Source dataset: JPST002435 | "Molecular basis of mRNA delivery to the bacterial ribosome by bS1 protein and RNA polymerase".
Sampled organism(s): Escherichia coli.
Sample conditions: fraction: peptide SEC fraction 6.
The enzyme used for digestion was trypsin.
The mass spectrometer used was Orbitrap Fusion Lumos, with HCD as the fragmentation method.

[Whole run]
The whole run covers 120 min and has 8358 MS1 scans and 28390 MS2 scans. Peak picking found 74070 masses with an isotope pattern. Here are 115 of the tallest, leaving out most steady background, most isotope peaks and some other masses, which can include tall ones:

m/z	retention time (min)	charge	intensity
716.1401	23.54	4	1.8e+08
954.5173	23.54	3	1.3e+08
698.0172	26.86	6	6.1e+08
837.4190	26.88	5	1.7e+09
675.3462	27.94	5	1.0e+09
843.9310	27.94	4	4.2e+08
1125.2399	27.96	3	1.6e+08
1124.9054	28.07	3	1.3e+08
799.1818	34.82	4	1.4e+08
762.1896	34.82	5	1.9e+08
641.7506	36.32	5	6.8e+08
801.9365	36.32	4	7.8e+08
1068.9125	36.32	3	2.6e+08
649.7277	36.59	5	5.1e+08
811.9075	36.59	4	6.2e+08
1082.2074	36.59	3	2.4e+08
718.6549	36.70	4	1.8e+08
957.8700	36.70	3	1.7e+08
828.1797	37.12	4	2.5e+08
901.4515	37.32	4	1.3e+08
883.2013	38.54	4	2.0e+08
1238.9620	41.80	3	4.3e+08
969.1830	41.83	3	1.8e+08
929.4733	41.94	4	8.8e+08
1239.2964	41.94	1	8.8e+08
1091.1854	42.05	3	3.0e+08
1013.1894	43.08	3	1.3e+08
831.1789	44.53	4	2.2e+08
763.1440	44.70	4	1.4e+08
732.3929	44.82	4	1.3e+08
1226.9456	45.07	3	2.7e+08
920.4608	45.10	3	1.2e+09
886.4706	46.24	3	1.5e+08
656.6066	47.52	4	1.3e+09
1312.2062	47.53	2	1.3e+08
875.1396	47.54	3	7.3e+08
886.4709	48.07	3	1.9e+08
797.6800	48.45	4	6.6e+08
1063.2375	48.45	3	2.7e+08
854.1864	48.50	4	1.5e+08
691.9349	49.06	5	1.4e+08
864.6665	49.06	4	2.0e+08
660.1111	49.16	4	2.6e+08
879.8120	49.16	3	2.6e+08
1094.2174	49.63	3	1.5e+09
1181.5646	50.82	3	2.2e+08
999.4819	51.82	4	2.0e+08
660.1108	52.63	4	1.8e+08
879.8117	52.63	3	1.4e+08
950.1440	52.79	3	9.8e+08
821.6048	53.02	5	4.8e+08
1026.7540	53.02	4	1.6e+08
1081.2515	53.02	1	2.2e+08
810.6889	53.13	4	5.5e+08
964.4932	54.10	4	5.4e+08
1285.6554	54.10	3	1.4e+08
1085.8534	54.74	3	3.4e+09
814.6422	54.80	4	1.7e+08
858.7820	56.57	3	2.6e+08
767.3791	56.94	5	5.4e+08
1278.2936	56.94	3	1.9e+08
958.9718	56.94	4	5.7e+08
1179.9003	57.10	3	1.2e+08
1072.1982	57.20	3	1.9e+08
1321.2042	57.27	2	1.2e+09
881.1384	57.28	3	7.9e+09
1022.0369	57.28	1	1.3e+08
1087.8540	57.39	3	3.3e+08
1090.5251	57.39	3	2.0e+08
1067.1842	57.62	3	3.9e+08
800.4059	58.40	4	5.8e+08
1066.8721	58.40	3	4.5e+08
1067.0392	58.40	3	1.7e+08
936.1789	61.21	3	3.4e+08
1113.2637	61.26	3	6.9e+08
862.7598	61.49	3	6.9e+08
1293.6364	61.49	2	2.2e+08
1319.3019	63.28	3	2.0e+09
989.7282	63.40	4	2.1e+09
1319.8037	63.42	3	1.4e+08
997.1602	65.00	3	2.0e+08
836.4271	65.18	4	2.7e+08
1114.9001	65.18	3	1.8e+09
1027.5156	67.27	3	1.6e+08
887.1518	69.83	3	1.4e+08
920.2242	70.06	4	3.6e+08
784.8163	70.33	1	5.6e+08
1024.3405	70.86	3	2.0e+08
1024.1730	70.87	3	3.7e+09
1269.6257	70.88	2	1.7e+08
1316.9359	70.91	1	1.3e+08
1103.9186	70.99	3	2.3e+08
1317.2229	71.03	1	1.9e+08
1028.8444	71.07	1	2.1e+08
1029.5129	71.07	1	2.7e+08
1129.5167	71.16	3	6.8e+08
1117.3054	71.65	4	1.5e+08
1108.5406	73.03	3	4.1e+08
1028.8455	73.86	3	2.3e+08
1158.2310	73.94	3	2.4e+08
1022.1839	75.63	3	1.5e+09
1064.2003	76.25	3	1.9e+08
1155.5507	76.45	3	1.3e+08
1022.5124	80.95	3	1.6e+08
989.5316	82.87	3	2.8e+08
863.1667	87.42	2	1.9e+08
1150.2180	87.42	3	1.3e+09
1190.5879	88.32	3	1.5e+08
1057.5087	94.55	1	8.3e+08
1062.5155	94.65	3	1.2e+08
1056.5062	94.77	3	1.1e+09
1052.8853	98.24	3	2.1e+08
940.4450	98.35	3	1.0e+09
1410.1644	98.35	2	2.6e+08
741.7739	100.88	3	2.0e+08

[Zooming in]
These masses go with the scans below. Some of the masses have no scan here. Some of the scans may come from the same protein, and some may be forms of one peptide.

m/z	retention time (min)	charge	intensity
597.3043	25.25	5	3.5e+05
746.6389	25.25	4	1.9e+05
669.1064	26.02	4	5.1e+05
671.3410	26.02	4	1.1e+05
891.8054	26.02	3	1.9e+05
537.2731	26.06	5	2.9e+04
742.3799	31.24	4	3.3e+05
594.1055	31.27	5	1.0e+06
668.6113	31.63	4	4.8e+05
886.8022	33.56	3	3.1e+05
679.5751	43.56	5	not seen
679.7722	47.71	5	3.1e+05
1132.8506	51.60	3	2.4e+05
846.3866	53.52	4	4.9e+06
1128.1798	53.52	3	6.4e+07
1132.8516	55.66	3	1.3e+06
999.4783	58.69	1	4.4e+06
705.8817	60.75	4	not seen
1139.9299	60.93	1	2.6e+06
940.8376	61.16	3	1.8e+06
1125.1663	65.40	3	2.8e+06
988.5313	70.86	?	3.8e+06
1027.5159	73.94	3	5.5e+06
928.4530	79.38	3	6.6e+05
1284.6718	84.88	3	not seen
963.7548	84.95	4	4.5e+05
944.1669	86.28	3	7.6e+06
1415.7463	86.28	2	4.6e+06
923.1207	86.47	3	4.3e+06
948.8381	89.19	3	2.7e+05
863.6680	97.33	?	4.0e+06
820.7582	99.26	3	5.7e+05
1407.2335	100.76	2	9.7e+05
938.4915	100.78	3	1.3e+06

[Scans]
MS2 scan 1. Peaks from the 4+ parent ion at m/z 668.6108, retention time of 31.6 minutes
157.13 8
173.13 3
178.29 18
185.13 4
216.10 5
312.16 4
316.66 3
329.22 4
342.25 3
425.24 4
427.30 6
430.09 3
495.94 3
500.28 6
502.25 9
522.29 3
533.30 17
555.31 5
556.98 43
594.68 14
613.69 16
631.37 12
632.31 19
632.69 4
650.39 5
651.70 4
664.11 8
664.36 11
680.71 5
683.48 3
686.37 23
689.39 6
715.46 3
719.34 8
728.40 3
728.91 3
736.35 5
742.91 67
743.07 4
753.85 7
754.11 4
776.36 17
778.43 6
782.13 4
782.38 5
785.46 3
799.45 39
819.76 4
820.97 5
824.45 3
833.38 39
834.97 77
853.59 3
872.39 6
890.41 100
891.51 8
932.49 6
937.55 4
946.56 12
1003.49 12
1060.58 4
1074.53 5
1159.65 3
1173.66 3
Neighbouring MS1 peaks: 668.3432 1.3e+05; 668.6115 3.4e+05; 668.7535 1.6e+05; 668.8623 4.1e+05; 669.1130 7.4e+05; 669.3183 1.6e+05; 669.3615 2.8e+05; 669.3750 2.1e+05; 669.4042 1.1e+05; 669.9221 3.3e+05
Explained peaks: y6 (632.31), y6(2+) (316.66), y7 +S (719.34), y8 +G (776.36), y9 +G (833.38), y10 +G (890.41), y11 +L (1003.49), y11(2+) (502.25), y12 +A (1074.53), b9 (932.49), b10 +K (1060.58), b13(2+) +PDV (686.37), b14(2+) +I (742.91), b15(2+) +I (799.45), b15(3+) (533.30), b16(2+) +A (834.97), b16(3+) (556.98), b17(2+) +L (891.51), b17(3+) (594.68), b18(3+) +G (613.69), b19(3+) +G (632.69), b20(3+) +G (651.70), b21(3+) +S (680.71), y10-H2O (872.39), p-H2O(4+) (664.11), p-NH3(4+) (664.36), internal-LA-CO (157.13), internal-LA (185.13), internal-PDV (312.16), internal-PDVI (425.24)
Top candidate: KGAE(+14.02)LANSFKPDVIIALGGGSPMDAAK
Certainty: 0.35
Protein: Bifunctional aldehyde-alcohol dehydrogenase AdhE (adhE, P0A9Q8), if the peptide is right

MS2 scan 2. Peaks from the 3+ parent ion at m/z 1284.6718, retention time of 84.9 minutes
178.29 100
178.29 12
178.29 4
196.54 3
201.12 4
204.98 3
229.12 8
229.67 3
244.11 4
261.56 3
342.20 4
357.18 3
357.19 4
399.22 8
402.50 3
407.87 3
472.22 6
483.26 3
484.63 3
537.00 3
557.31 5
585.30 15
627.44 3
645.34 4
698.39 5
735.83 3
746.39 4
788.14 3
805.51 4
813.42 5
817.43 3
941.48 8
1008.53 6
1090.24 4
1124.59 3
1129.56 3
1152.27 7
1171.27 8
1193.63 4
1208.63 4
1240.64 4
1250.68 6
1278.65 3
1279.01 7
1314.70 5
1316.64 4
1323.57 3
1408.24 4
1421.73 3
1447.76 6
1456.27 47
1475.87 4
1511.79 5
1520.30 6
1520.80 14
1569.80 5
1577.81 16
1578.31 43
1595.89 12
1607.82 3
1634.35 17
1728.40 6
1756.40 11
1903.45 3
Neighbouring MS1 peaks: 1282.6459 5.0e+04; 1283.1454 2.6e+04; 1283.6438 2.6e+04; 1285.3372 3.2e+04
Explained peaks: y7 (645.34), y8 +T (746.39), y9 +A (817.43), y16 (1595.89), y23(2+) (1193.63), y25(2+) +EL (1314.70), y28(2+) +PSV (1456.27), y29(2+) +Q (1520.30), y30(2+) +D (1577.81), y31(2+) +I (1634.35), y34(3+) +IGW (1208.63), b2 +DL (229.12), b3 +I (342.20), b4 +G (399.22), b5 +W (585.30), b6 +I (698.39), b7 +D (813.42), b8 +Q (941.48), y28-NH3(2+) (1447.76), y29-NH3(2+) (1511.79), a2 (201.12), a5 (557.31), p-NH3(3+) (1279.01), internal-IDQ (357.18), internal-IGW (357.19), internal-GWID (472.22), y29(2+) isotope (1520.80), y30(2+) isotope (1578.31)
Top candidate: DLIGWIDQPSVELSNALMHHPDINLILATGGPGMVK
Certainty: 0.90
Protein: Bifunctional aldehyde-alcohol dehydrogenase AdhE (adhE, P0A9Q8)

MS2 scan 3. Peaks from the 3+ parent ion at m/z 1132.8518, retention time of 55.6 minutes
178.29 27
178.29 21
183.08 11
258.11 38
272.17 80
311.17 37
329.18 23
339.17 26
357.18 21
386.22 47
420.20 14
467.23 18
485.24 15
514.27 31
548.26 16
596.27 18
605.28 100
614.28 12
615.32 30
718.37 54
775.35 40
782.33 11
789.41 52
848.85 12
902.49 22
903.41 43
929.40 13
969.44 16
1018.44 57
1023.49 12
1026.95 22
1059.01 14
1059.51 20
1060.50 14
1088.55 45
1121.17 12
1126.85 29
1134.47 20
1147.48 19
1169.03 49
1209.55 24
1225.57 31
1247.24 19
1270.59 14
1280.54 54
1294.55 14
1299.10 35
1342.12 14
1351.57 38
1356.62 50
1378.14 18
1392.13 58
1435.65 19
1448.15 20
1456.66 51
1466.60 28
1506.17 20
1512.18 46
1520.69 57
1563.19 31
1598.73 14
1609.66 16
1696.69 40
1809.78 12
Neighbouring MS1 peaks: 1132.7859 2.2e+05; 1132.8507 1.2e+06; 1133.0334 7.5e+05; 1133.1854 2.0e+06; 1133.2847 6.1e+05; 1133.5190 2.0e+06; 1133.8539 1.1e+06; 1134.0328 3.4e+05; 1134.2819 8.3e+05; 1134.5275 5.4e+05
Explained peaks: y2 +PR (272.17), y3 +N (386.22), y5 +GA (514.27), y6 +T (615.32), y7 +C(+57.02) (775.35), y8 +Q (903.41), y9 +D (1018.44), y11 +FD (1280.54), y12 +A (1351.57), y13 +D (1466.60), y14 +E(+14.02) (1609.66), y15 +S (1696.69), y15(2+) (848.85), y16 +L (1809.78), y17(2+) +K (969.44), y18(2+) +D (1026.95), y21(2+) +ANV (1169.03), y22(2+) +L (1225.57), y23(2+) +F (1299.10), y24(2+) +D (1356.62), y25(2+) +A (1392.13), y26(2+) +E (1456.66), y27(2+) +Q (1520.69), y29(2+) +GV (1598.73), b3 +EAG (258.11), b4 +V (357.18), b5 +Q (485.24), b6 +E (614.28), b10 (1060.50), b19(2+) (1023.49), b20(2+) +A (1059.01), b28(2+) (1506.17), b29(2+) +N (1563.19), y26-NH3(2+) (1448.15), y27-NH3(2+) (1512.18), b2-H2O (183.08), b4-H2O (339.17), b5-H2O (467.23), b6-H2O (596.27), b8-H2O (782.33), b9-H2O (929.40), a4 (329.18), p-H2O(3+) (1126.85), b20(2+) isotope (1059.51)
Top candidate: EAGVQEADFLANVDKLSE(+14.02)DAFDDQC(+57.02)TGANPR
Certainty: 0.85
Protein: Bifunctional aldehyde-alcohol dehydrogenase AdhE (adhE, P0A9Q8)

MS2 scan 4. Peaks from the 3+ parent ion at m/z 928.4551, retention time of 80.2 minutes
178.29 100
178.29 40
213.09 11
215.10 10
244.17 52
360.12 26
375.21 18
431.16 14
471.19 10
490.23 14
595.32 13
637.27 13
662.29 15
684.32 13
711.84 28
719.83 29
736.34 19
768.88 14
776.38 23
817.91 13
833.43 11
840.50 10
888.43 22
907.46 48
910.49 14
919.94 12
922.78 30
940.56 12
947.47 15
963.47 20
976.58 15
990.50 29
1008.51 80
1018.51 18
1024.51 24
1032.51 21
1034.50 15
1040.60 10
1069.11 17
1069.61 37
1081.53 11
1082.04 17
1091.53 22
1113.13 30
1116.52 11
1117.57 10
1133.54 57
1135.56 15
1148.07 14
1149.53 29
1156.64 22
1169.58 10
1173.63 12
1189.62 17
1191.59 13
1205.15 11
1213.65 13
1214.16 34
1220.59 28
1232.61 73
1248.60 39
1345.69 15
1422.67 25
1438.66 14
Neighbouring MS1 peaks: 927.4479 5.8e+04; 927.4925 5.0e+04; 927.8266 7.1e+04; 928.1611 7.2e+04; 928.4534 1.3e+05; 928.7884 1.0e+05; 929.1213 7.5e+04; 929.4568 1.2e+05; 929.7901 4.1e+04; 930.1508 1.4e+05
Explained peaks: y2 +PK (244.17), y3 +M (375.21), y4 +D (490.23), y7 +LVM (833.43), y8 +N (947.47), y9 +A (1018.51), y10 +D (1133.54), y11 +V (1232.61), y12 +I (1345.69), y16(2+) (888.43), b8 (907.46), b9 +T (1008.51), b11 +PD (1220.59), b13 +M(+15.99)A (1438.66), b9-H2O (990.50), p-NH3(3+) (922.78), internal-PDM(+15.99) (360.12), internal-PDM(+15.99)A (431.16)
Top candidate: YPLADYALTPDM(+15.99)AIVDANLVMDMPK
Certainty: 0.75
Lower-ranked matches: YPLADYALTPDMAIVDANLVM(+15.99)DMPK - 0.20
These differ only in where the modification sits.
Protein: Bifunctional aldehyde-alcohol dehydrogenase AdhE (adhE, P0A9Q8)

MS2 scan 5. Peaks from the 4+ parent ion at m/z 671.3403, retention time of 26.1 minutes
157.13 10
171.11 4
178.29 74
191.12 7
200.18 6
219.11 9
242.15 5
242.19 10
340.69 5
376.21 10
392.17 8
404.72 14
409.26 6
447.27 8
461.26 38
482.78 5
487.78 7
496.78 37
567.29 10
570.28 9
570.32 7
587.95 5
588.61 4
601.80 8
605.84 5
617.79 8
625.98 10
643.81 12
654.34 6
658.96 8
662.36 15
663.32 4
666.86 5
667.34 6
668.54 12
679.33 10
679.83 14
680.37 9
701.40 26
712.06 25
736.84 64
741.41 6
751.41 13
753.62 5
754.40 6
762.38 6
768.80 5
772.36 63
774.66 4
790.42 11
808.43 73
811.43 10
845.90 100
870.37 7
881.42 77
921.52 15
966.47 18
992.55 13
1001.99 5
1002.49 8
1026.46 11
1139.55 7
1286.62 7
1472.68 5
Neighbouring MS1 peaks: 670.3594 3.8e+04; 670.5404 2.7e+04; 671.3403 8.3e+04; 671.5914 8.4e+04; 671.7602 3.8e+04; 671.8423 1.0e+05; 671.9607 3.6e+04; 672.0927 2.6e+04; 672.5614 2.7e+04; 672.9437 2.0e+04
Explained peaks: y7 (870.37), y9 +GV (1026.46), y10 +L (1139.55), y10(2+) (570.28), y11 +F (1286.62), y11(2+) (643.81), y12(2+) +A (679.33), y13 +N(+0.98) (1472.68), y13(2+) (736.84), y14(2+) +A (772.36), y15(2+) +F (845.90), y16(2+) +A (881.42), y16(3+) (587.95), y18(2+) +GI (966.47), y19(2+) +A (1001.99), b6 (567.29), b7 +I (680.37), b7(2+) (340.69), b8 +A (751.41), b8(2+) (376.21), b9 +G (808.43), b9(2+) (404.72), b10 +I (921.52), b10(2+) (461.26), b11 +A (992.55), b11(2+) (496.78), b12(2+) +F (570.32), b13(2+) +A (605.84), b7-H2O (662.36), b9-H2O (790.42), b11-H2O(2+) (487.78), b14-H2O(2+) (654.34), internal-GI (171.11), internal-AF-CO (191.12), internal-AF (219.11), internal-IAG (242.15), y12(2+) isotope (679.83), y19(2+) isotope (1002.49)
Top candidate: VHSAATIAGIAFAN(+0.98)AFLGVC(+57.02)HSMAHK
Certainty: 0.98
Protein: Bifunctional aldehyde-alcohol dehydrogenase AdhE (adhE, P0A9Q8)

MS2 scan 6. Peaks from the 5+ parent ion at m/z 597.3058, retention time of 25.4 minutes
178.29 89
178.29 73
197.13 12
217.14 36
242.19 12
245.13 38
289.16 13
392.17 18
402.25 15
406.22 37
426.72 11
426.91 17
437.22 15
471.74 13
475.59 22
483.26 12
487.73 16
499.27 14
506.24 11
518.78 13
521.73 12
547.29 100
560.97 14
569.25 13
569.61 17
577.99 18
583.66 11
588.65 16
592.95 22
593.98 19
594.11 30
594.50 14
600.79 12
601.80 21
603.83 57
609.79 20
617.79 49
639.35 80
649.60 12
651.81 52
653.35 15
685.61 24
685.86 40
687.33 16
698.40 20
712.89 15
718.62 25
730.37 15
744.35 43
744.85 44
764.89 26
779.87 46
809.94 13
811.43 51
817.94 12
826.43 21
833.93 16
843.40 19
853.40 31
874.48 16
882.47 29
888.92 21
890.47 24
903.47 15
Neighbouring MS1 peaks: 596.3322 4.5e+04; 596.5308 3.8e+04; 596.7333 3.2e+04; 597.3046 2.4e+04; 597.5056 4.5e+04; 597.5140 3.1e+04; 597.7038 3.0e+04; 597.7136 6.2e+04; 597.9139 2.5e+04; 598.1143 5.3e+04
Explained peaks: y9(2+) (521.73), y11(2+) +FL (651.81), y12(2+) +A (687.33), y13(2+) +N (744.35), y14(2+) +A (779.87), y15(2+) +F (853.40), y16(2+) +A (888.92), y16(3+) (592.95), b8(2+) (426.72), b9(2+) +I (483.26), b10(2+) +A (518.78), b11(2+) +G (547.29), b12(2+) +I (603.83), b13(2+) +A (639.35), b14(2+) +F (712.89), b14(3+) (475.59), b15(3+) +A (499.27), b17(3+) +NA (560.97), y13(2+) isotope (744.85)
Top candidate: ERVHSAATIAGIAFANAFLGVC(+57.02)HSM(+15.99)AHK
Certainty: 0.90
Protein: Bifunctional aldehyde-alcohol dehydrogenase AdhE (adhE, P0A9Q8)

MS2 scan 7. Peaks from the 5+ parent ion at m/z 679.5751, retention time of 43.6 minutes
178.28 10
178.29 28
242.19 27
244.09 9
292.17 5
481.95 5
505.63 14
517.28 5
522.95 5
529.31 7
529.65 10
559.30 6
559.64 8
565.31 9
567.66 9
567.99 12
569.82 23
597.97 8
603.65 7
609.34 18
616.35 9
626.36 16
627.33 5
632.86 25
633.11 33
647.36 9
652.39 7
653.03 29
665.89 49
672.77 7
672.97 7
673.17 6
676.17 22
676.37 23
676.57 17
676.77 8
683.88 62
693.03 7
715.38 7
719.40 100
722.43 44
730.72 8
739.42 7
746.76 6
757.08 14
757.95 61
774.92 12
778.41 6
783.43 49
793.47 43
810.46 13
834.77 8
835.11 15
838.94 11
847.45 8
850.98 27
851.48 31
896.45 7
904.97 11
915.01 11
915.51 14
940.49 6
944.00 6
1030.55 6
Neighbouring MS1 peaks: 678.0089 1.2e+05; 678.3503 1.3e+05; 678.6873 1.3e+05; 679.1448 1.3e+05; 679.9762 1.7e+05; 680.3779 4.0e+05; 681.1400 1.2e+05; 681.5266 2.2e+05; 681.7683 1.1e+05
Explained peaks: y6 (652.39), y7 +S (739.42), y8 +A (810.46), y11(2+) +SQL (569.82), y12(2+) +L (626.36), y13(2+) +D (683.88), y14(2+) +A (719.40), y15(2+) +Q (783.43), y16(2+) +Q (847.45), y16(3+) (565.31), y17(2+) +D (904.97), y17(3+) (603.65), y18(2+) +A (940.49), y18(3+) (627.33), b10(2+) (517.28), b12(2+) +LA (609.34), b13(2+) +I (665.89), b14(2+) +L (722.43), b14(3+) (481.95), b15(2+) +A (757.95), b15(3+) (505.63), b16(2+) +A (793.47), b16(3+) (529.31), b17(2+) +D (850.98), b17(3+) (567.66), b18(2+) +Q (915.01), b19(3+) +Q (653.03), y15-NH3(2+) (774.92), y16-NH3(2+) (838.94), y17-NH3(2+) (896.45), p-NH3(5+) (676.17), internal-DQ (244.09), b16(3+) isotope (529.65), b17(3+) isotope (567.99), p-NH3(5+) isotope (676.37), p-NH3(5+) 2nd isotope (676.57), p-NH3(5+) 3rd isotope (676.77), b17(2+) isotope (851.48), b18(2+) isotope (915.51)
Top candidate: VKGNGVNQHVLAILAADQQADLSQLASHIGGLR
Certainty: 0.90
Protein: Multifunctional Ser/Thr-tRNA deacylase ProXp-y (proXp-y, P64484)

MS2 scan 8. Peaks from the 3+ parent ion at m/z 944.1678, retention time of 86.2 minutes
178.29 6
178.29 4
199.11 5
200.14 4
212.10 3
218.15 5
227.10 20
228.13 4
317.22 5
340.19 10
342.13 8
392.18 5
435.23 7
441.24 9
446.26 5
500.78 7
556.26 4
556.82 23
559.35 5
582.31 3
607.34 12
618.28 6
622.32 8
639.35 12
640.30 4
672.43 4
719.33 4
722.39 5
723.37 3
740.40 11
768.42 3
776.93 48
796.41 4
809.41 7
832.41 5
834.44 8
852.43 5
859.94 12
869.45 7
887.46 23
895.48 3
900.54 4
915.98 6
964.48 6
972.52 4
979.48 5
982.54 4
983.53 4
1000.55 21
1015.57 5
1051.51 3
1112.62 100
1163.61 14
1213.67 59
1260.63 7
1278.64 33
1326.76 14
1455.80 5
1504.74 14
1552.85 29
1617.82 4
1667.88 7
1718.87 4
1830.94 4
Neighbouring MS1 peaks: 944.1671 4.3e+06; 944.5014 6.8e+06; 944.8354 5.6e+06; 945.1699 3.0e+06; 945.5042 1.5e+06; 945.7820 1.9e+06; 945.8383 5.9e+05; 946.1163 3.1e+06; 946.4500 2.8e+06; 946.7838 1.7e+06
Explained peaks: y2 +AK (218.15), y3 +V (317.22), y4 +E (446.26), y5 +L (559.35), y6 +L (672.43), y8 +DL (900.54), y9 +D (1015.57), y10 +P (1112.62), y10(2+) (556.82), y11 +T (1213.67), y11(2+) (607.34), y12 +I (1326.76), y13 +E (1455.80), y14 +P (1552.85), y14(2+) (776.93), y15 +D (1667.88), y15(2+) (834.44), y16 +Y (1830.94), y16(2+) (915.98), y17(2+) +I (972.52), b2 +QV (228.13), b6 (639.35), b7 +T (740.40), b8 +F (887.46), b9 +I (1000.55), b10 +Y (1163.61), b11 +D (1278.64), b13 +PE (1504.74), b14 +I (1617.82), b15 +T (1718.87), y14-NH3(2+) (768.42), b6-NH3 (622.32), b7-H2O (722.39), b7-NH3 (723.37), b8-H2O (869.45), b9-H2O (982.54), b9-NH3 (983.53), b11-H2O (1260.63), a2 (200.14), internal-TP (199.11), internal-PN (212.10), internal-PE (227.10), internal-PEI (340.19), internal-DPE (342.13), internal-IYD (392.18), internal-PEIT (441.24)
Top candidate: QVSPNLTFIYDPEITPDDLLLEVAK
Certainty: 0.99
Protein: Uncharacterized protein YjjI (yjjI, P37342)

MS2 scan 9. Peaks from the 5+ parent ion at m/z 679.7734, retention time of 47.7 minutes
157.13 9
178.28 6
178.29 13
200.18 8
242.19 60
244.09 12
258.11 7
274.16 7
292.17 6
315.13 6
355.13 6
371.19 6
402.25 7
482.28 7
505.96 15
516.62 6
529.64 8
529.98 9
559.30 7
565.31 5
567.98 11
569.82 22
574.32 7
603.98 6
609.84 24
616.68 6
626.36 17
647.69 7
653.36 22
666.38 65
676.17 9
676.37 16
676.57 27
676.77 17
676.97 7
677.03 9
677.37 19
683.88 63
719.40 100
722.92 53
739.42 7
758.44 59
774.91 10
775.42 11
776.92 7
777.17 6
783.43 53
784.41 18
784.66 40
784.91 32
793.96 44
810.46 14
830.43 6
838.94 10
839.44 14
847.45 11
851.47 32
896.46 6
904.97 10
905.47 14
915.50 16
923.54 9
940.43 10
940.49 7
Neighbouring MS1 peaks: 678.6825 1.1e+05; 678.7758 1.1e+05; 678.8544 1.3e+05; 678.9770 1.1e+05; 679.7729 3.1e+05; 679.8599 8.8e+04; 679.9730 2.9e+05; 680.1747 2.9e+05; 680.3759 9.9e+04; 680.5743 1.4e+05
Against scan 7, this peptide measures about 0.99 Da heavier. Recurring here: scan 7's y12(2+), y13(2+), y14(2+), y15(2+), y16(2+), y16(3+), y17(2+) and y18(2+). Moved by the same mass, divided by the ion's charge: that scan's b12(2+) to 609.84, b13(2+) to 666.38, b14(2+) to 722.92, b14(3+) to 482.28, b15(2+) to 758.44.
Explained peaks: y4 (402.25), y7 +SHI (739.42), y8 +A (810.46), y9 +L (923.54), y11(2+) +SQ (569.82), y12(2+) +L (626.36), y13(2+) +D (683.88), y14(2+) +A (719.40), y15(2+) +Q (783.43), y16(2+) +Q (847.45), y16(3+) (565.31), y17(2+) +D (904.97), y18(2+) +A (940.49), b11(2+) (574.32), b12(2+) +A (609.84), b13(2+) +I (666.38), b14(2+) +L (722.92), b14(3+) (482.28), b15(2+) +A (758.44), b15(3+) (505.96), b16(2+) +A (793.96), b16(3+) (529.64), b17(2+) +D (851.47), b17(3+) (567.98), b18(2+) +Q (915.50), b19(3+) +Q (653.36), b20(3+) +A (677.03), y15-NH3(2+) (774.91), y16-NH3(2+) (838.94), y17-NH3(2+) (896.46), a2 (200.18), p-H2O(5+) (676.17), p-NH3(5+) (676.37), internal-DQ (244.09), internal-AAD (258.11), internal-ADQ (315.13), internal-LAAD (371.19), b16(3+) isotope (529.98), p-NH3(5+) isotope (676.57), p-NH3(5+) 2nd isotope (676.77), p-NH3(5+) 3rd isotope (676.97), b20(3+) isotope (677.37), y15-NH3(2+) isotope (775.42), y16-NH3(2+) isotope (839.44), y17(2+) isotope (905.47)
Top candidate: VKGN(+0.98)GVNQHVLAILAADQQADLSQLASHIGGLR
Certainty: 0.70
Lower-ranked matches: VKGNGVN(+0.98)QHVLAILAADQQADLSQLASHIGGLR - 0.15
These differ only in where the modification sits.
Protein: Multifunctional Ser/Thr-tRNA deacylase ProXp-y (proXp-y, P64484)

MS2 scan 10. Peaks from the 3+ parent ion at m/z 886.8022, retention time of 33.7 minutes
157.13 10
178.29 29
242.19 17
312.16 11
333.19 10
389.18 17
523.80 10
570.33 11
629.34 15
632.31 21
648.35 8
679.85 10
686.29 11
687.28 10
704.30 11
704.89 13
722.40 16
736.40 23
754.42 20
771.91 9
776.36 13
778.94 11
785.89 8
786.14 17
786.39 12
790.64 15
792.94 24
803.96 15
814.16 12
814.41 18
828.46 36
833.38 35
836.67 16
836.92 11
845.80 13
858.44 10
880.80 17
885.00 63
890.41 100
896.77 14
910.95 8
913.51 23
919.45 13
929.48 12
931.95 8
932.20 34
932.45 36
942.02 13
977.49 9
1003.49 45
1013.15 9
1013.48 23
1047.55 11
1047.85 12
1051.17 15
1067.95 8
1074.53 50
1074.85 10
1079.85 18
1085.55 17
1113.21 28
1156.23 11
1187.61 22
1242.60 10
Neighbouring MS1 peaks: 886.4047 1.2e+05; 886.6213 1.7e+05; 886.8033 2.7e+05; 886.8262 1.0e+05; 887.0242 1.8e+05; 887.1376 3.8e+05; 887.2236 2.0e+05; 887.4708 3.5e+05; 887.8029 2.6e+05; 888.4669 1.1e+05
Explained peaks: y6 (632.31), y8 +GS (776.36), y9 +G (833.38), y10 +G (890.41), y11 +L (1003.49), y12 +A (1074.53), y13 +I (1187.61), b6 (570.33), b9 +N(+0.98)SF (919.45), b10 +K (1047.55), b13(2+) +PDV (679.85), b14(2+) +I (736.40), b15(2+) +I (792.94), b16(2+) +A (828.46), b17(2+) +L (885.00), b18(2+) +G (913.51), b19(2+) +G (942.02), b12-NH3 (1242.60), p-H2O(3+) (880.80), internal-PDV (312.16)
Top candidate: KGAELAN(+0.98)SFKPDVIIALGGGSPMDAAK
Certainty: 0.85
Protein: Bifunctional aldehyde-alcohol dehydrogenase AdhE (adhE, P0A9Q8)

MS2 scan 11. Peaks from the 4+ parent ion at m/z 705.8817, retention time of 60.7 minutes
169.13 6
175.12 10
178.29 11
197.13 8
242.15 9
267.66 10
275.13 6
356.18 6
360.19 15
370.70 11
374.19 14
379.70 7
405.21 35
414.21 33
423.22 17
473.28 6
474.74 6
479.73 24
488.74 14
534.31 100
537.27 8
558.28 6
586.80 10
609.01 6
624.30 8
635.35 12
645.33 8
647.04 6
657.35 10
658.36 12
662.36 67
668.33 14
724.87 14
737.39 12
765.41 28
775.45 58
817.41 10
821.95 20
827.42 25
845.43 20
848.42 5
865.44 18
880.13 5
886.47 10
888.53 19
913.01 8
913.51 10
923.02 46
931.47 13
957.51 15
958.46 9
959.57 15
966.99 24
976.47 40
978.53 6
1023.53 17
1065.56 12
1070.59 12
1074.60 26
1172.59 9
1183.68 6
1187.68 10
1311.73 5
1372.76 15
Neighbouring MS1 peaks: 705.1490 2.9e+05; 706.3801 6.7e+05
Explained peaks: y1 +R (175.12), y4 +PYV (534.31), y4(2+) (267.66), y5 +Q (662.36), y6 +L (775.45), y7 +L (888.53), y8 +A (959.57), y9 +D (1074.60), y10 +L (1187.68), y12 +GQ (1372.76), y16(2+) (923.02), b2 +HH (275.13), b3 +V (374.19), b5 +PS (558.28), b6 +V (657.35), b7(2+) +T (379.70), b8 +S (845.43), b8(2+) (423.22), b9 +M (976.47), b9(2+) (488.74), b10(2+) +P (537.27), b11 +V (1172.59), b11(2+) (586.80), b12(2+) +Y (668.33), b13(2+) +L (724.87), b15(2+) +GQ (817.41), b17(2+) +LD (931.47), b18(2+) +A (966.99), b19(2+) +L (1023.53), y5-NH3 (645.33), b3-H2O (356.18), b7-H2O(2+) (370.70), b8-H2O (827.42), b8-H2O(2+) (414.21), b9-H2O (958.46), b9-H2O(2+) (479.73), b16-NH3(2+) (865.44), internal-VP-CO (169.13), internal-VP (197.13), internal-QL (242.15), internal-PVY (360.19), internal-PVYL (473.28), internal-PVYLGQ (658.36)
Top candidate: HHVPSVTSMPVYLGQLDALLQPYVR
Certainty: 0.99
Protein: Uncharacterized protein YjjI (yjjI, P37342)

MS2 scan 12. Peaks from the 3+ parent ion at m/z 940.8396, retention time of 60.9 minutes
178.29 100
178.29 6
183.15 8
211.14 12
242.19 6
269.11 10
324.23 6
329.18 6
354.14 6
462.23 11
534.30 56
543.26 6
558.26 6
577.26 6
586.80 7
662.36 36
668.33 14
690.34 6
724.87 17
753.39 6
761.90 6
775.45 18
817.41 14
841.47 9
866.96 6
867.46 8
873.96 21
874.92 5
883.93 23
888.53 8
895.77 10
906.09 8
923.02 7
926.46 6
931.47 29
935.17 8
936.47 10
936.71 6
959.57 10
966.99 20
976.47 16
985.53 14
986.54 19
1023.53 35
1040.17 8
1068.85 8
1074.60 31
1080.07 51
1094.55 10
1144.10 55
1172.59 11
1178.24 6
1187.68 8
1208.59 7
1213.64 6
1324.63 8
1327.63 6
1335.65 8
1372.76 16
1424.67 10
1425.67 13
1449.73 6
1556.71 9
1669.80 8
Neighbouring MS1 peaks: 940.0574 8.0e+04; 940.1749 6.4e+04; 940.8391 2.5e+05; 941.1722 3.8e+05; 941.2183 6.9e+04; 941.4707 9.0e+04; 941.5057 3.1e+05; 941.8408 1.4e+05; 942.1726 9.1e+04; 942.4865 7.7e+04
Same neutral mass as scan 11, at another charge and at about the same time. Recurring here: scan 11's y5, y6, y7, y8, y9, y10, y12 and y16(2+).
Explained peaks: y4 (534.30), y5 +Q (662.36), y6 +L (775.45), y7 +L (888.53), y8 +A (959.57), y9 +D (1074.60), y10 +L (1187.68), y12 +GQ (1372.76), y16(2+) (923.02), b9 (976.47), b11 +PV (1172.59), b11(2+) (586.80), b12 +Y (1335.65), b12(2+) (668.33), b13(2+) +L (724.87), b14(2+) +G (753.39), b15(2+) +Q (817.41), b16(2+) +L (873.96), b17(2+) +D (931.47), b18(2+) +A (966.99), b19(2+) +L (1023.53), b20(2+) +L (1080.07), b21(2+) +Q (1144.10), p-NH3(3+) (935.17), internal-YLGQ (462.23)
Top candidate: HHVPSVTSMPVYLGQLDALLQPYVR
Certainty: 0.99
Protein: Uncharacterized protein YjjI (yjjI, P37342)

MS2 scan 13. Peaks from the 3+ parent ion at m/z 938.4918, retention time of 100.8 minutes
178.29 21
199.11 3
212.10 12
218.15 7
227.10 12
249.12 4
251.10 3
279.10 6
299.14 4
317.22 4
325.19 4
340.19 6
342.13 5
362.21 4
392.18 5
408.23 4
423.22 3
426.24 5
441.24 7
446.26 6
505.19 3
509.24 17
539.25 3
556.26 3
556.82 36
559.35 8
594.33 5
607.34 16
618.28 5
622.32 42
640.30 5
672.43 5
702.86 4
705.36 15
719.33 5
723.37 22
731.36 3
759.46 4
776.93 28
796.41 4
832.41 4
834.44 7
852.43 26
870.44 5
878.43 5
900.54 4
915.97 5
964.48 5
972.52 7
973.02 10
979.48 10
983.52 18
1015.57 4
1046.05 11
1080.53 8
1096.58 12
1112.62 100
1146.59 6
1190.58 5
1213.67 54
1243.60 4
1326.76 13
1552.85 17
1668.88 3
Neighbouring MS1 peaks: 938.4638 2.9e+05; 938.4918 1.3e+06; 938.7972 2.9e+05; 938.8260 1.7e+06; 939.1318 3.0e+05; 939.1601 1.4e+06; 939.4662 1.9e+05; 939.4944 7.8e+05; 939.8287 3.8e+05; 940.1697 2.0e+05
Relative to scan 8, this peptide measures about 17.03 Da lighter. The peaks in common include scan 8's y11, y11(2+), y12, y14, y14(2+), y15(2+), y16(2+) and y17(2+). Moved by the same mass: that scan's b6 to 622.32, b7 to 723.37, b8 to 870.44, b9 to 983.52, b10 to 1146.59.
Explained peaks: y2 +AK (218.15), y3 +V (317.22), y4 +E (446.26), y5 +L (559.35), y6 +L (672.43), y8 +DL (900.54), y9 +D (1015.57), y10 +P (1112.62), y10(2+) (556.82), y11 +T (1213.67), y11(2+) (607.34), y12 +I (1326.76), y14 +PE (1552.85), y14(2+) (776.93), y15(2+) +D (834.44), y16(2+) +Y (915.97), y17(2+) +I (972.52), y18(2+) +F (1046.05), y19(2+) +T (1096.58), b5 (509.24), b6 +L (622.32), b7 +T (723.37), b8 +F (870.44), b9 +I (983.52), b10 +Y (1146.59), b7-H2O (705.36), b8-H2O (852.43), b11-H2O (1243.60), a6 (594.33), internal-TP (199.11), internal-PN (212.10), internal-PE (227.10), internal-TF (249.12), internal-YD-CO (251.10), internal-YD (279.10), internal-SPN (299.14), internal-PNL (325.19), internal-PEI (340.19), internal-DPE (342.13), internal-LTF (362.21), internal-IYD (392.18), internal-PNLT (426.24), internal-PEIT (441.24), internal-YDPE (505.19), internal-FIYD (539.25), y17(2+) isotope (973.02)
Top candidate: (-17.03)-QVSPNLTFIYDPEITPDDLLLEVAK
Certainty: 0.99
Protein: Uncharacterized protein YjjI (yjjI, P37342)

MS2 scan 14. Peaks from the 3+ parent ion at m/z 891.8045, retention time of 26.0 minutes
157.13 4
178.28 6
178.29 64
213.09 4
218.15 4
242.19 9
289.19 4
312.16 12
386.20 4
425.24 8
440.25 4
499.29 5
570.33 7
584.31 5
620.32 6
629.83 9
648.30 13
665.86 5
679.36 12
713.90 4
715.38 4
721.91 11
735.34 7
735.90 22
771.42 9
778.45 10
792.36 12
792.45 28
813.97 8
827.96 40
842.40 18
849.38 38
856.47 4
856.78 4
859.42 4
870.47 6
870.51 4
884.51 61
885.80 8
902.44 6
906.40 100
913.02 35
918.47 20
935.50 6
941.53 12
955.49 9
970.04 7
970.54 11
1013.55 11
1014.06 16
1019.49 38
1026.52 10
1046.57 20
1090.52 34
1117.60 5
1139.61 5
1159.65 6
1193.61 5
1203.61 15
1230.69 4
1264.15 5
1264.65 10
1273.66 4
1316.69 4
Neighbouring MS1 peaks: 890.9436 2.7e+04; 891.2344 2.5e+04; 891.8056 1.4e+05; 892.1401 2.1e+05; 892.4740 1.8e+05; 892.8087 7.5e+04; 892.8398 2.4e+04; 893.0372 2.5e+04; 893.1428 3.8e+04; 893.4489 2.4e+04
Explained peaks: y2 +AK (218.15), y3 +A (289.19), y6 +PM(+15.99)D (648.30), y7 +S (735.34), y8 +G (792.36), y9 +G (849.38), y10 +G (906.40), y11 +L (1019.49), y12 +A (1090.52), y13 +I (1203.61), y14 +I (1316.69), b4 (386.20), b5 +L (499.29), b6 +A (570.33), b9 +NSF (918.47), b10 +K (1046.57), b12(2+) +PD (629.83), b13(2+) +V (679.36), b14(2+) +I (735.90), b15(2+) +I (792.45), b16(2+) +A (827.96), b17(2+) +L (884.51), b18(2+) +G (913.02), b19(2+) +G (941.53), b20(2+) +G (970.04), b21(2+) +S (1013.55), b26(2+) (1264.15), y6-CH4SO (584.31), y10-CH4SO (842.40), y11-CH4SO (955.49), y12-CH4SO (1026.52), y13-CH4SO (1139.61), y26-NH3(2+) (1264.65), p-CH4SO(3+) (870.47), p-H2O(3+) (885.80), internal-PD (213.09), internal-PDV (312.16), internal-PDVI (425.24), internal-KPDV (440.25), b20(2+) isotope (970.54), b21(2+) isotope (1014.06)
Top candidate: KGAELANSFKPDVIIALGGGSPM(+15.99)DAAK
Certainty: 0.99
Protein: Bifunctional aldehyde-alcohol dehydrogenase AdhE (adhE, P0A9Q8)

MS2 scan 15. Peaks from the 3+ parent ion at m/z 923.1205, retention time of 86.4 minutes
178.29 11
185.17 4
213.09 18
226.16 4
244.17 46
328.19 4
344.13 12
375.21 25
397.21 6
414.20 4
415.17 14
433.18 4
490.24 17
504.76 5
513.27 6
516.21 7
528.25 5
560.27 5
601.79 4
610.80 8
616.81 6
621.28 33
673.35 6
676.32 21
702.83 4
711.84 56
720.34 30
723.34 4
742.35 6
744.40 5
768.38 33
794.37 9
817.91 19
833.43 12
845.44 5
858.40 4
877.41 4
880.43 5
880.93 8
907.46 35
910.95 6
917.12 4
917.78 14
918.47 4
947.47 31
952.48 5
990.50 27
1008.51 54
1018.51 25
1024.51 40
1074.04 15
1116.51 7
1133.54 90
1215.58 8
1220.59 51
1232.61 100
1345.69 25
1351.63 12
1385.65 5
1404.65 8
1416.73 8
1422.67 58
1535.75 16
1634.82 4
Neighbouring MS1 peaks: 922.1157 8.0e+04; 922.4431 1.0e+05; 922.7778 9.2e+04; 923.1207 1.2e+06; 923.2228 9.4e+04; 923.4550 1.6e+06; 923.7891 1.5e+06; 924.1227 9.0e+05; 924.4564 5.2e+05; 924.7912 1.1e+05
Explained peaks: y2 +PK (244.17), y3 +M (375.21), y4 +D (490.24), y5 +M (621.28), y6 +V (720.34), y7 +L (833.43), y8 +N (947.47), y9 +A (1018.51), y10 +D (1133.54), y11 +V (1232.61), y11(2+) (616.81), y12 +I (1345.69), y12(2+) (673.35), y13 +A (1416.73), y16(2+) +PDM (880.43), b5 (560.27), b6 +Y (723.34), b7 +A (794.37), b8 +L (907.46), b9 +T (1008.51), b11 +PD (1220.59), b12 +M (1351.63), b13 +A (1422.67), b14 +I (1535.75), b15 +V (1634.82), y2-H2O (226.16), y10-NH3 (1116.51), y11-NH3 (1215.58), b9-H2O (990.50), b13-H2O (1404.65), p-H2O(3+) (917.12), internal-PD (213.09), internal-IVD (328.19), internal-PDM (344.13), internal-DANL (414.20), internal-PDMA (415.17), internal-PDMAI (528.25), y16(2+) isotope (880.93)
Top candidate: PYLADYALTPDMAIVDANLVMDMPK
Certainty: 0.60
Lower-ranked matches: YPLADYALTPDMAIVDANLVMDMPK - 0.15
The order of two neighbouring residues is in doubt.

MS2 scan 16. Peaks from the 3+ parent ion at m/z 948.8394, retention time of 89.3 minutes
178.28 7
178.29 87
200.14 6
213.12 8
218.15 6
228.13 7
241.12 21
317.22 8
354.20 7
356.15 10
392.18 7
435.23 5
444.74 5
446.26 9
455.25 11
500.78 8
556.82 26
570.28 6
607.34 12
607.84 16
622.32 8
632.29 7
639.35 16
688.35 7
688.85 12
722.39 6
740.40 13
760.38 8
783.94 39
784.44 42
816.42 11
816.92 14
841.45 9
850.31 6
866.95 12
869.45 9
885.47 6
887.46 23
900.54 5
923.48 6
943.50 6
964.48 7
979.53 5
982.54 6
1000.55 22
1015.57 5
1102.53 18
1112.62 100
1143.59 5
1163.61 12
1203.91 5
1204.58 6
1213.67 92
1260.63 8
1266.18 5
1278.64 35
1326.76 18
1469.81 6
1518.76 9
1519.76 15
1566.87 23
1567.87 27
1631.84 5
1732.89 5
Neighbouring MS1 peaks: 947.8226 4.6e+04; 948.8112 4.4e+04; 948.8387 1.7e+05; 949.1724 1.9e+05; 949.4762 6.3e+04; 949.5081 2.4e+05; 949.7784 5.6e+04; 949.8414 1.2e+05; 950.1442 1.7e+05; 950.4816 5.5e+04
Compared with scan 8, the neutral mass is about 14.01 Da heavier. Shared peaks include scan 8's y4, y8, y9, y10, y10(2+), y11, y11(2+) and y12. Shifted by that mass: scan 8's b13 to 1518.76, b14 to 1631.84, b15 to 1732.89, y13 to 1469.81, y14 to 1566.87.
Explained peaks: y2 +AK (218.15), y3 +V (317.22), y4 +E (446.26), y8 (900.54), y9 +D (1015.57), y10 +P (1112.62), y10(2+) (556.82), y11 +T (1213.67), y11(2+) (607.34), y12 +I (1326.76), y13 +E(+14.02) (1469.81), y14 +P (1566.87), y14(2+) (783.94), y15(2+) +D (841.45), y17(2+) +IY (979.53), b2 +QV (228.13), b6 (639.35), b7 +T (740.40), b8 +F (887.46), b9 +I (1000.55), b10 +Y (1163.61), b11 +D (1278.64), b13 +PE(+14.02) (1518.76), b14 +I (1631.84), b15 +T (1732.89), b6-NH3 (622.32), b7-H2O (722.39), b8-H2O (869.45), b9-H2O (982.54), b11-H2O (1260.63), a2 (200.14), internal-PE(+14.02)-CO (213.12), internal-PE(+14.02) (241.12), internal-PE(+14.02)I (354.20), internal-DPE(+14.02) (356.15), internal-IYD (392.18), internal-PE(+14.02)IT (455.25), y11(2+) isotope (607.84), y14(2+) isotope (784.44), b13 isotope (1519.76), y14 isotope (1567.87)
Top candidate: QVSPNLTFIYDPE(+14.02)ITPDDLLLEVAK
Certainty: 0.90
Protein: Uncharacterized protein YjjI (yjjI, P37342)

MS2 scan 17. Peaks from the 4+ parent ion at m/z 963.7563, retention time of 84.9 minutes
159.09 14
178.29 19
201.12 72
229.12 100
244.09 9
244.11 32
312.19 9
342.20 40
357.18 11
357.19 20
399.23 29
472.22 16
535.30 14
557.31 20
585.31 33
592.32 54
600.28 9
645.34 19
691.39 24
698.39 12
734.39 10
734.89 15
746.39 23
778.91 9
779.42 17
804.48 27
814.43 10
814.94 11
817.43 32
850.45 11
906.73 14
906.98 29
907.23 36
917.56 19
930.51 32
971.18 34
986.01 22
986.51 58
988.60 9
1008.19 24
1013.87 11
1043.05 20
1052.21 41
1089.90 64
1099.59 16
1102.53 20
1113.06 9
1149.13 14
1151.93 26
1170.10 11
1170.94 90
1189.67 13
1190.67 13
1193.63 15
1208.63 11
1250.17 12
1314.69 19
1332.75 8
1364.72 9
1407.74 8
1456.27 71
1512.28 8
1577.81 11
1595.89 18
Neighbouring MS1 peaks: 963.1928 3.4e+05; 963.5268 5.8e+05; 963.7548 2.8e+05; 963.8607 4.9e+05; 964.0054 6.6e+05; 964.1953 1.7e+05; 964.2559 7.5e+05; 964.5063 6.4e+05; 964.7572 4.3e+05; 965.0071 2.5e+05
Same neutral mass as scan 2, in a different charge state and at about the same time. Recurring here: scan 2's y8, y9, y16, y23(2+), y25(2+), y28(2+), y30(2+) and y34(3+).
Explained peaks: y7 (645.34), y8 +T (746.39), y9 +A (817.43), y10 +L (930.51), y16 (1595.89), y23(2+) (1193.63), y24(2+) +L (1250.17), y25(2+) +E (1314.69), y27(2+) +SV (1407.74), y28(2+) +P (1456.27), y28(3+) (971.18), y29(3+) +Q (1013.87), y30(2+) +D (1577.81), y30(3+) (1052.21), y31(3+) +I (1089.90), y32(3+) +W (1151.93), y33(3+) +G (1170.94), y34(3+) +I (1208.63), y34(4+) (906.73), b2 +DL (229.12), b3 +I (342.20), b4 +G (399.23), b5 +W (585.31), b6 +I (698.39), a2 (201.12), a5 (557.31), internal-DQ (244.09), internal-GW (244.11), internal-IDQ (357.18), internal-IGW (357.19), internal-GWID (472.22), imm(W) (159.09), y34(4+) isotope (906.98), y34(4+) 2nd isotope (907.23)
Top candidate: DLIGWIDQPSVELSNALMHHPDINLILATGGPGMVK
Certainty: 0.90
Protein: Bifunctional aldehyde-alcohol dehydrogenase AdhE (adhE, P0A9Q8)

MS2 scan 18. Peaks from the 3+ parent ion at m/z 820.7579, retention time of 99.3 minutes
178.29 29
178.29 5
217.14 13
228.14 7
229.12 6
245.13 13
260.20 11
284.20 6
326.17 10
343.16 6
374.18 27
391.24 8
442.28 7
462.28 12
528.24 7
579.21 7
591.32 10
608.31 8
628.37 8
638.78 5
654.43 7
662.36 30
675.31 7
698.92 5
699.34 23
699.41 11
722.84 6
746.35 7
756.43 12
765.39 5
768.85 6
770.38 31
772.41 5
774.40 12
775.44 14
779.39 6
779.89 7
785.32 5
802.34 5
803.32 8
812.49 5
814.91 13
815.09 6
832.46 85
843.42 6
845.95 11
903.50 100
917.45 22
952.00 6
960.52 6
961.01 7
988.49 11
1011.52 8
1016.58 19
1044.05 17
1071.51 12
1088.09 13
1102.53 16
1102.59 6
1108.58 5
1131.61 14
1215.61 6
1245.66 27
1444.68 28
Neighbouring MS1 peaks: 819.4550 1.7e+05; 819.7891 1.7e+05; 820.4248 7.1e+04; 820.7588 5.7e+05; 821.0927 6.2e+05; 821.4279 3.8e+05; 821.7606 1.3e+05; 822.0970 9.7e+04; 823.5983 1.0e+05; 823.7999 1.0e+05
Explained peaks: y2 +LK (260.20), y3 +M (391.24), y4 +A (462.28), y5 +E (591.32), y6 +A (662.36), y7 +L (775.44), y8 +G (832.46), y9 +A (903.50), y10 +I (1016.58), y11 +D (1131.61), y12 +N (1245.66), y15(2+) +ANL (772.41), y16(2+) +F (845.95), y20(2+) (1044.05), y21(2+) +E (1108.58), b2 +ML (245.13), b3 +E (374.18), b6 +PEV (699.34), b7 +A (770.38), b8 +F (917.45), b9 +A (988.49), b10 +N (1102.53), b11 +L (1215.61), b13 +ND (1444.68), a2 (217.14), p-NH3(3+) (815.09), internal-NL (228.14), internal-EV (229.12), internal-PEV (326.17), internal-LND (343.16)
Top candidate: MLEPEVAFANLNDIAGLAEAMLK
Certainty: 0.99
Protein: Asparagine--tRNA ligase (asnS, P0A8M0)

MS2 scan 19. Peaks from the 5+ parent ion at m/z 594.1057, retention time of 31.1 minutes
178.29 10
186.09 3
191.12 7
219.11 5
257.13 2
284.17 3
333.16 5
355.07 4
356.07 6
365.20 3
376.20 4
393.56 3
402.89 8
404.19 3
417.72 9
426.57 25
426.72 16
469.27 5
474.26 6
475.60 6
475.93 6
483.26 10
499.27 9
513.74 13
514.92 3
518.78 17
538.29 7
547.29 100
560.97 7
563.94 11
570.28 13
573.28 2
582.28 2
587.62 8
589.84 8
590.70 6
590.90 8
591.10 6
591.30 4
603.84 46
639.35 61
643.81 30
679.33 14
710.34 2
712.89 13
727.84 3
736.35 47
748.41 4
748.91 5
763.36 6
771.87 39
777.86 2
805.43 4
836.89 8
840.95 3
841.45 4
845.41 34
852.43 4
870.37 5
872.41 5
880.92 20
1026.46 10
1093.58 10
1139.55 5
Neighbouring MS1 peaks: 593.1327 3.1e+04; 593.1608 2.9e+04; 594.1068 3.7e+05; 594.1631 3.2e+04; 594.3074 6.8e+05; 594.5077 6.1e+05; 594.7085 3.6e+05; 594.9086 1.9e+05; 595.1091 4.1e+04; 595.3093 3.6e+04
Compared with scan 6, this peptide measures about 16.00 Da lighter. Recurring here: that scan's b10(2+), b11(2+), b12(2+), b13(2+), b14(2+), b14(3+), b15(3+) and b17(3+). Moved by the same mass, divided by the ion's charge: scan 6's y9(2+) to 513.74, y11(2+) to 643.81, y12(2+) to 679.33, y13(2+) to 736.35, y14(2+) to 771.87.
Explained peaks: y2 +HK (284.17), y5 +SMA (573.28), y6 +H (710.34), y7 +C(+57.02) (870.37), y9 +GV (1026.46), y9(2+) (513.74), y10 +L (1139.55), y10(2+) (570.28), y11(2+) +F (643.81), y12(2+) +A (679.33), y13(2+) +N (736.35), y14(2+) +A (771.87), y14(3+) (514.92), y15(2+) +F (845.41), y15(3+) (563.94), y16(2+) +A (880.92), y16(3+) (587.62), b7(2+) (376.20), b8 +T (852.43), b8(2+) (426.72), b9(2+) +I (483.26), b10(2+) +A (518.78), b11 +G (1093.58), b11(2+) (547.29), b11(3+) (365.20), b12(2+) +I (603.84), b12(3+) (402.89), b13(2+) +A (639.35), b13(3+) (426.57), b14(2+) +F (712.89), b14(3+) (475.60), b15(2+) +A (748.41), b15(3+) (499.27), b16(2+) +N (805.43), b17(2+) +A (840.95), b17(3+) (560.97), y13-NH3(2+) (727.84), y14-NH3(2+) (763.36), y15-NH3(2+) (836.89), y16-NH3(2+) (872.41), b5-H2O (591.30), b8-H2O(2+) (417.72), b9-H2O(2+) (474.26), b11-H2O(2+) (538.29), p-NH3(5+) (590.70), internal-AN (186.09), internal-AF-CO (191.12), internal-AF (219.11), internal-ANA (257.13), internal-FAN (333.16), internal-AFAN (404.19), b14(3+) isotope (475.93), p-NH3(5+) isotope (590.90), p-NH3(5+) 2nd isotope (591.10), b15(2+) isotope (748.91), b17(2+) isotope (841.45)
Top candidate: ERVHSAATIAGIAFANAFLGVC(+57.02)HSMAHK
Certainty: 0.99
Protein: Bifunctional aldehyde-alcohol dehydrogenase AdhE (adhE, P0A9Q8)

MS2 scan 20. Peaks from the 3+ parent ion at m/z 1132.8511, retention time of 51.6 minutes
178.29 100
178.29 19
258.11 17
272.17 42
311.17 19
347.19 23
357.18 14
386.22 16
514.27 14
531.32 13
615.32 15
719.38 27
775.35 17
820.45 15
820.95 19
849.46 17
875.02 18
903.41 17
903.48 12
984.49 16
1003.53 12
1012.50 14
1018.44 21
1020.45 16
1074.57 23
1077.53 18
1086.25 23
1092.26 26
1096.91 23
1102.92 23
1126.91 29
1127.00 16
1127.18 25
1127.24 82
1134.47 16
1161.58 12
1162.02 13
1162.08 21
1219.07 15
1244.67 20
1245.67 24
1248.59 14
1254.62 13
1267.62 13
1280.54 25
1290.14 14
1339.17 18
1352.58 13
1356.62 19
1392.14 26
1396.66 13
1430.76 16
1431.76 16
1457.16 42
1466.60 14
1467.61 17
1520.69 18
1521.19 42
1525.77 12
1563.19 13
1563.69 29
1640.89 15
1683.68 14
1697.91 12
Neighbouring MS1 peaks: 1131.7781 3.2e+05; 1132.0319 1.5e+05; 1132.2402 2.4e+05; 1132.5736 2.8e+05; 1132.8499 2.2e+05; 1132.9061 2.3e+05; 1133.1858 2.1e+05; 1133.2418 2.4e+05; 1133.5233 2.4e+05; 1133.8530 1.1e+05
Explained peaks: no assignments
Top candidate: not identified

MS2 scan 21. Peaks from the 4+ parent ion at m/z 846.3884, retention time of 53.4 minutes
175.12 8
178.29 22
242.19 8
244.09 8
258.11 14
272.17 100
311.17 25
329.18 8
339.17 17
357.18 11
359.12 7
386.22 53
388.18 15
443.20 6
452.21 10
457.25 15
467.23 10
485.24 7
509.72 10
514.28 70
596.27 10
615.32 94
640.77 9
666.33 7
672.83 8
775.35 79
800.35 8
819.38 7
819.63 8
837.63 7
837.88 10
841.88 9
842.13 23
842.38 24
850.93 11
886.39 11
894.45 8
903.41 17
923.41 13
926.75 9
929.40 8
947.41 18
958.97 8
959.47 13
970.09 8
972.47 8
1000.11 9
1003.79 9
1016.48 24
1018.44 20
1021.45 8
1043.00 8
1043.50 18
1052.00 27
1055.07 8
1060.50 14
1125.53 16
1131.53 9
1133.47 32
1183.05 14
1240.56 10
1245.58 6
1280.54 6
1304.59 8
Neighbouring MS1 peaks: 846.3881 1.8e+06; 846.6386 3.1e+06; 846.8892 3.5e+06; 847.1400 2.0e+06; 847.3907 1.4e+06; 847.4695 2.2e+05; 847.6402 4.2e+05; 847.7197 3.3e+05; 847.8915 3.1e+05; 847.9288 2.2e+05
Compared with scan 3, this peptide measures about 14.01 Da lighter. Recurring here: that scan's y2, y3, y5, y6, y7, y8, y9 and y11. Moved by the same mass, divided by the ion's charge: scan 3's b19(2+) to 1016.48, b20(2+) to 1052.00.
Explained peaks: y1 +R (175.12), y2 +P (272.17), y3 +N (386.22), y4 +A (457.25), y5 +G (514.28), y6 +T (615.32), y7 +C(+57.02) (775.35), y7(2+) (388.18), y8 +Q (903.41), y8(2+) (452.21), y9 +D (1018.44), y9(2+) (509.72), y10 +D (1133.47), y11 +F (1280.54), y11(2+) (640.77), b3 +EAG (258.11), b4 +V (357.18), b5 +Q (485.24), b8 +EAD (800.35), b9 +F (947.41), b10 +L (1060.50), b11 +A (1131.53), b12 +N (1245.58), b16(2+) (850.93), b17(2+) +S (894.45), b18(2+) +E (958.97), b19(2+) +D (1016.48), b20(2+) +A (1052.00), b21(2+) +F (1125.53), b22(2+) +D (1183.05), b23(2+) +D (1240.56), b24(2+) +Q (1304.59), y8-NH3 (886.39), y8-H2O(2+) (443.20), b4-H2O (339.17), b5-H2O (467.23), b6-H2O (596.27), b9-H2O (929.40), b20-H2O(2+) (1043.00), b20-NH3(2+) (1043.50), a4 (329.18), p-H2O(4+) (841.88), p-NH3(4+) (842.13), internal-KL (242.19), internal-DQ (244.09), internal-DDQ (359.12), p-NH3(4+) isotope (842.38), b18(2+) isotope (959.47)
Top candidate: EAGVQEADFLANVDKLSEDAFDDQC(+57.02)TGANPR
Certainty: 0.99
Protein: Bifunctional aldehyde-alcohol dehydrogenase AdhE (adhE, P0A9Q8)

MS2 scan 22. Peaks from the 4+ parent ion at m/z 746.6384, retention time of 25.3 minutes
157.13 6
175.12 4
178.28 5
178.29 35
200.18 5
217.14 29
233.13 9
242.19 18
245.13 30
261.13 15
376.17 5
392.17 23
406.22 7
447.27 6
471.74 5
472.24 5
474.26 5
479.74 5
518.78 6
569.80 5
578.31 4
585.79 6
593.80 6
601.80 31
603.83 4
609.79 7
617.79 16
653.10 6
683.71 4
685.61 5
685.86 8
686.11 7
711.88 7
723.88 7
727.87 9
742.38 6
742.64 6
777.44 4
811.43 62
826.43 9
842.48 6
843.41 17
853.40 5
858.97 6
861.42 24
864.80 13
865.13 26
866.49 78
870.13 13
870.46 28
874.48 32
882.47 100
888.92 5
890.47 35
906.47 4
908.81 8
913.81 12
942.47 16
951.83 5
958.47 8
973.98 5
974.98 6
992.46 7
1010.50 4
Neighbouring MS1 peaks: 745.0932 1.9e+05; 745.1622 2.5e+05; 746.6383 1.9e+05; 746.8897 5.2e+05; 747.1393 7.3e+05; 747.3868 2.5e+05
Explained peaks: no assignments
Top candidate: no reliable match

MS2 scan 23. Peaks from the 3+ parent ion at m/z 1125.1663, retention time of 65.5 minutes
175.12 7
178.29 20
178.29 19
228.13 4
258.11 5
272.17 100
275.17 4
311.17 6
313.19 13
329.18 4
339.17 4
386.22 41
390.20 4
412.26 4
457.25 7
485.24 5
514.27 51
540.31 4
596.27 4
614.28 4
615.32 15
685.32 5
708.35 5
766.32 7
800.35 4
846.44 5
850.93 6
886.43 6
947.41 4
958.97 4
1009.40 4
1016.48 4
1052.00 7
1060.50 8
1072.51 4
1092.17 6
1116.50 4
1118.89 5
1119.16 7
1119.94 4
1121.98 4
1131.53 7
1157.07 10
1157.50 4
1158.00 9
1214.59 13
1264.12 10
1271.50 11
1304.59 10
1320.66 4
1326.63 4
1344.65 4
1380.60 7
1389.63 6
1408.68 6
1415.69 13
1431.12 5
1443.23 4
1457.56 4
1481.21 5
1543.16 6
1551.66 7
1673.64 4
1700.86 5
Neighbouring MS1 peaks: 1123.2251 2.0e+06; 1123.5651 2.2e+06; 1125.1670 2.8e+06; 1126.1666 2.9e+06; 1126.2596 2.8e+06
Relative to scan 21, the neutral mass is about 9.05 Da lighter. Recurring here: that scan's b20(2+), b24(2+), y1, y2, y3, y4, y5 and y6. Moved by the same mass: that scan's y7 to 766.32, y9 to 1009.40, y11 to 1271.50.
Explained peaks: y1 +R (175.12), y2 +P (272.17), y3 +N (386.22), y4 +A (457.25), y5 +G (514.27), y6 +T (615.32), y7 +C(+47.98) (766.32), y9 +DQ (1009.40), y11 +FD (1271.50), y13 +DA (1457.56), y15 +SE (1673.64), y20(2+) (1121.98), y21(2+) +A (1157.50), y25(2+) (1380.60), b3 +EAG (258.11), b5 +VQ (485.24), b6 +E (614.28), b7 +A (685.32), b8 +D (800.35), b9 +F (947.41), b10 +L (1060.50), b11 +A (1131.53), b13 +NV (1344.65), b16 +DKL (1700.86), b16(2+) (850.93), b18(2+) +SE (958.97), b19(2+) +D (1016.48), b20(2+) +A (1052.00), b24(2+) (1304.59), b29(2+) (1551.66), b4-H2O (339.17), b6-H2O (596.27), b13-H2O (1326.63), b29-NH3(2+) (1543.16), p-H2O(3+) (1119.16), internal-VQ (228.13), y21(2+) isotope (1158.00)
Top candidate: EAGVQEADFLANVDKLSEDAFDDQC(+47.98)TGANPR
Certainty: 0.90
Protein: Bifunctional aldehyde-alcohol dehydrogenase AdhE (adhE, P0A9Q8)

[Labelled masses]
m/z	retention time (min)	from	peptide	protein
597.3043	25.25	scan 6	ERVHSAATIAGIAFANAFLGVC(+57.02)HSM(+15.99)AHK	adhE
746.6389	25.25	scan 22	no label	-
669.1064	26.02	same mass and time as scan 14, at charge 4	KGAELANSFKPDVIIALGGGSPM(+15.99)DAAK	adhE
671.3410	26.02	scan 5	VHSAATIAGIAFAN(+0.98)AFLGVC(+57.02)HSMAHK	adhE
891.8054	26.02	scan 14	KGAELANSFKPDVIIALGGGSPM(+15.99)DAAK	adhE
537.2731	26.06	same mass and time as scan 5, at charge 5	VHSAATIAGIAFAN(+0.98)AFLGVC(+57.02)HSMAHK	adhE
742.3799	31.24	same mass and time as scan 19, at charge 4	ERVHSAATIAGIAFANAFLGVC(+57.02)HSMAHK	adhE
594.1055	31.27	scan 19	ERVHSAATIAGIAFANAFLGVC(+57.02)HSMAHK	adhE
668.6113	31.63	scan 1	KGAE(+14.02)LANSFKPDVIIALGGGSPMDAAK (only a guess)	adhE, if the peptide is right
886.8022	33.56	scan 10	KGAELAN(+0.98)SFKPDVIIALGGGSPMDAAK	adhE
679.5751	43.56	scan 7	VKGNGVNQHVLAILAADQQADLSQLASHIGGLR	proXp-y
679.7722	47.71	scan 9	VKGN(+0.98)GVNQHVLAILAADQQADLSQLASHIGGLR (site uncertain)	proXp-y
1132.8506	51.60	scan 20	no label	-
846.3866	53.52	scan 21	EAGVQEADFLANVDKLSEDAFDDQC(+57.02)TGANPR	adhE
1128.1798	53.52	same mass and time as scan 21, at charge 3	EAGVQEADFLANVDKLSEDAFDDQC(+57.02)TGANPR	adhE
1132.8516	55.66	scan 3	EAGVQEADFLANVDKLSE(+14.02)DAFDDQC(+57.02)TGANPR	adhE
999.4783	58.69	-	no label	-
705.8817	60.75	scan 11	HHVPSVTSMPVYLGQLDALLQPYVR	yjjI
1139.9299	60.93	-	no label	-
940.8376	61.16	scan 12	HHVPSVTSMPVYLGQLDALLQPYVR	yjjI
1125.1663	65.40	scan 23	EAGVQEADFLANVDKLSEDAFDDQC(+47.98)TGANPR	adhE
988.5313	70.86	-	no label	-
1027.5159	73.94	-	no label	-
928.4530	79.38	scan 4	YPLADYALTPDM(+15.99)AIVDANLVMDMPK (site uncertain)	adhE
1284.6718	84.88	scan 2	DLIGWIDQPSVELSNALMHHPDINLILATGGPGMVK	adhE
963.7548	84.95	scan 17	DLIGWIDQPSVELSNALMHHPDINLILATGGPGMVK	adhE
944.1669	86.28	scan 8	QVSPNLTFIYDPEITPDDLLLEVAK	yjjI
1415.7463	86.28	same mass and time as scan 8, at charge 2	QVSPNLTFIYDPEITPDDLLLEVAK	yjjI
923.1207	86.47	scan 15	PYLADYALTPDMAIVDANLVMDMPK (uncertain)	-
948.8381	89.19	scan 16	QVSPNLTFIYDPE(+14.02)ITPDDLLLEVAK	yjjI
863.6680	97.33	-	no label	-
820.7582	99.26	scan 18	MLEPEVAFANLNDIAGLAEAMLK	asnS
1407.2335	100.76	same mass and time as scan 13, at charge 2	(-17.03)-QVSPNLTFIYDPEITPDDLLLEVAK	yjjI
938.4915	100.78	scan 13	(-17.03)-QVSPNLTFIYDPEITPDDLLLEVAK	yjjI

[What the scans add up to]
- Scans 2, 3, 4, 5, 6, 10, 14, 17, 19, 21 and 23: 6 peptides of Bifunctional aldehyde-alcohol dehydrogenase AdhE (adhE, P0A9Q8). These scans cover residues 165-200, 527-553, 620-644, 701-728 and 817-847 of its 891 residues. Scan 1 may belong here too.
- Scans 8, 11, 12, 13 and 16: 2 peptides of Uncharacterized protein YjjI (yjjI, P37342). These scans cover residues 107-131 and 182-206 of its 516 residues.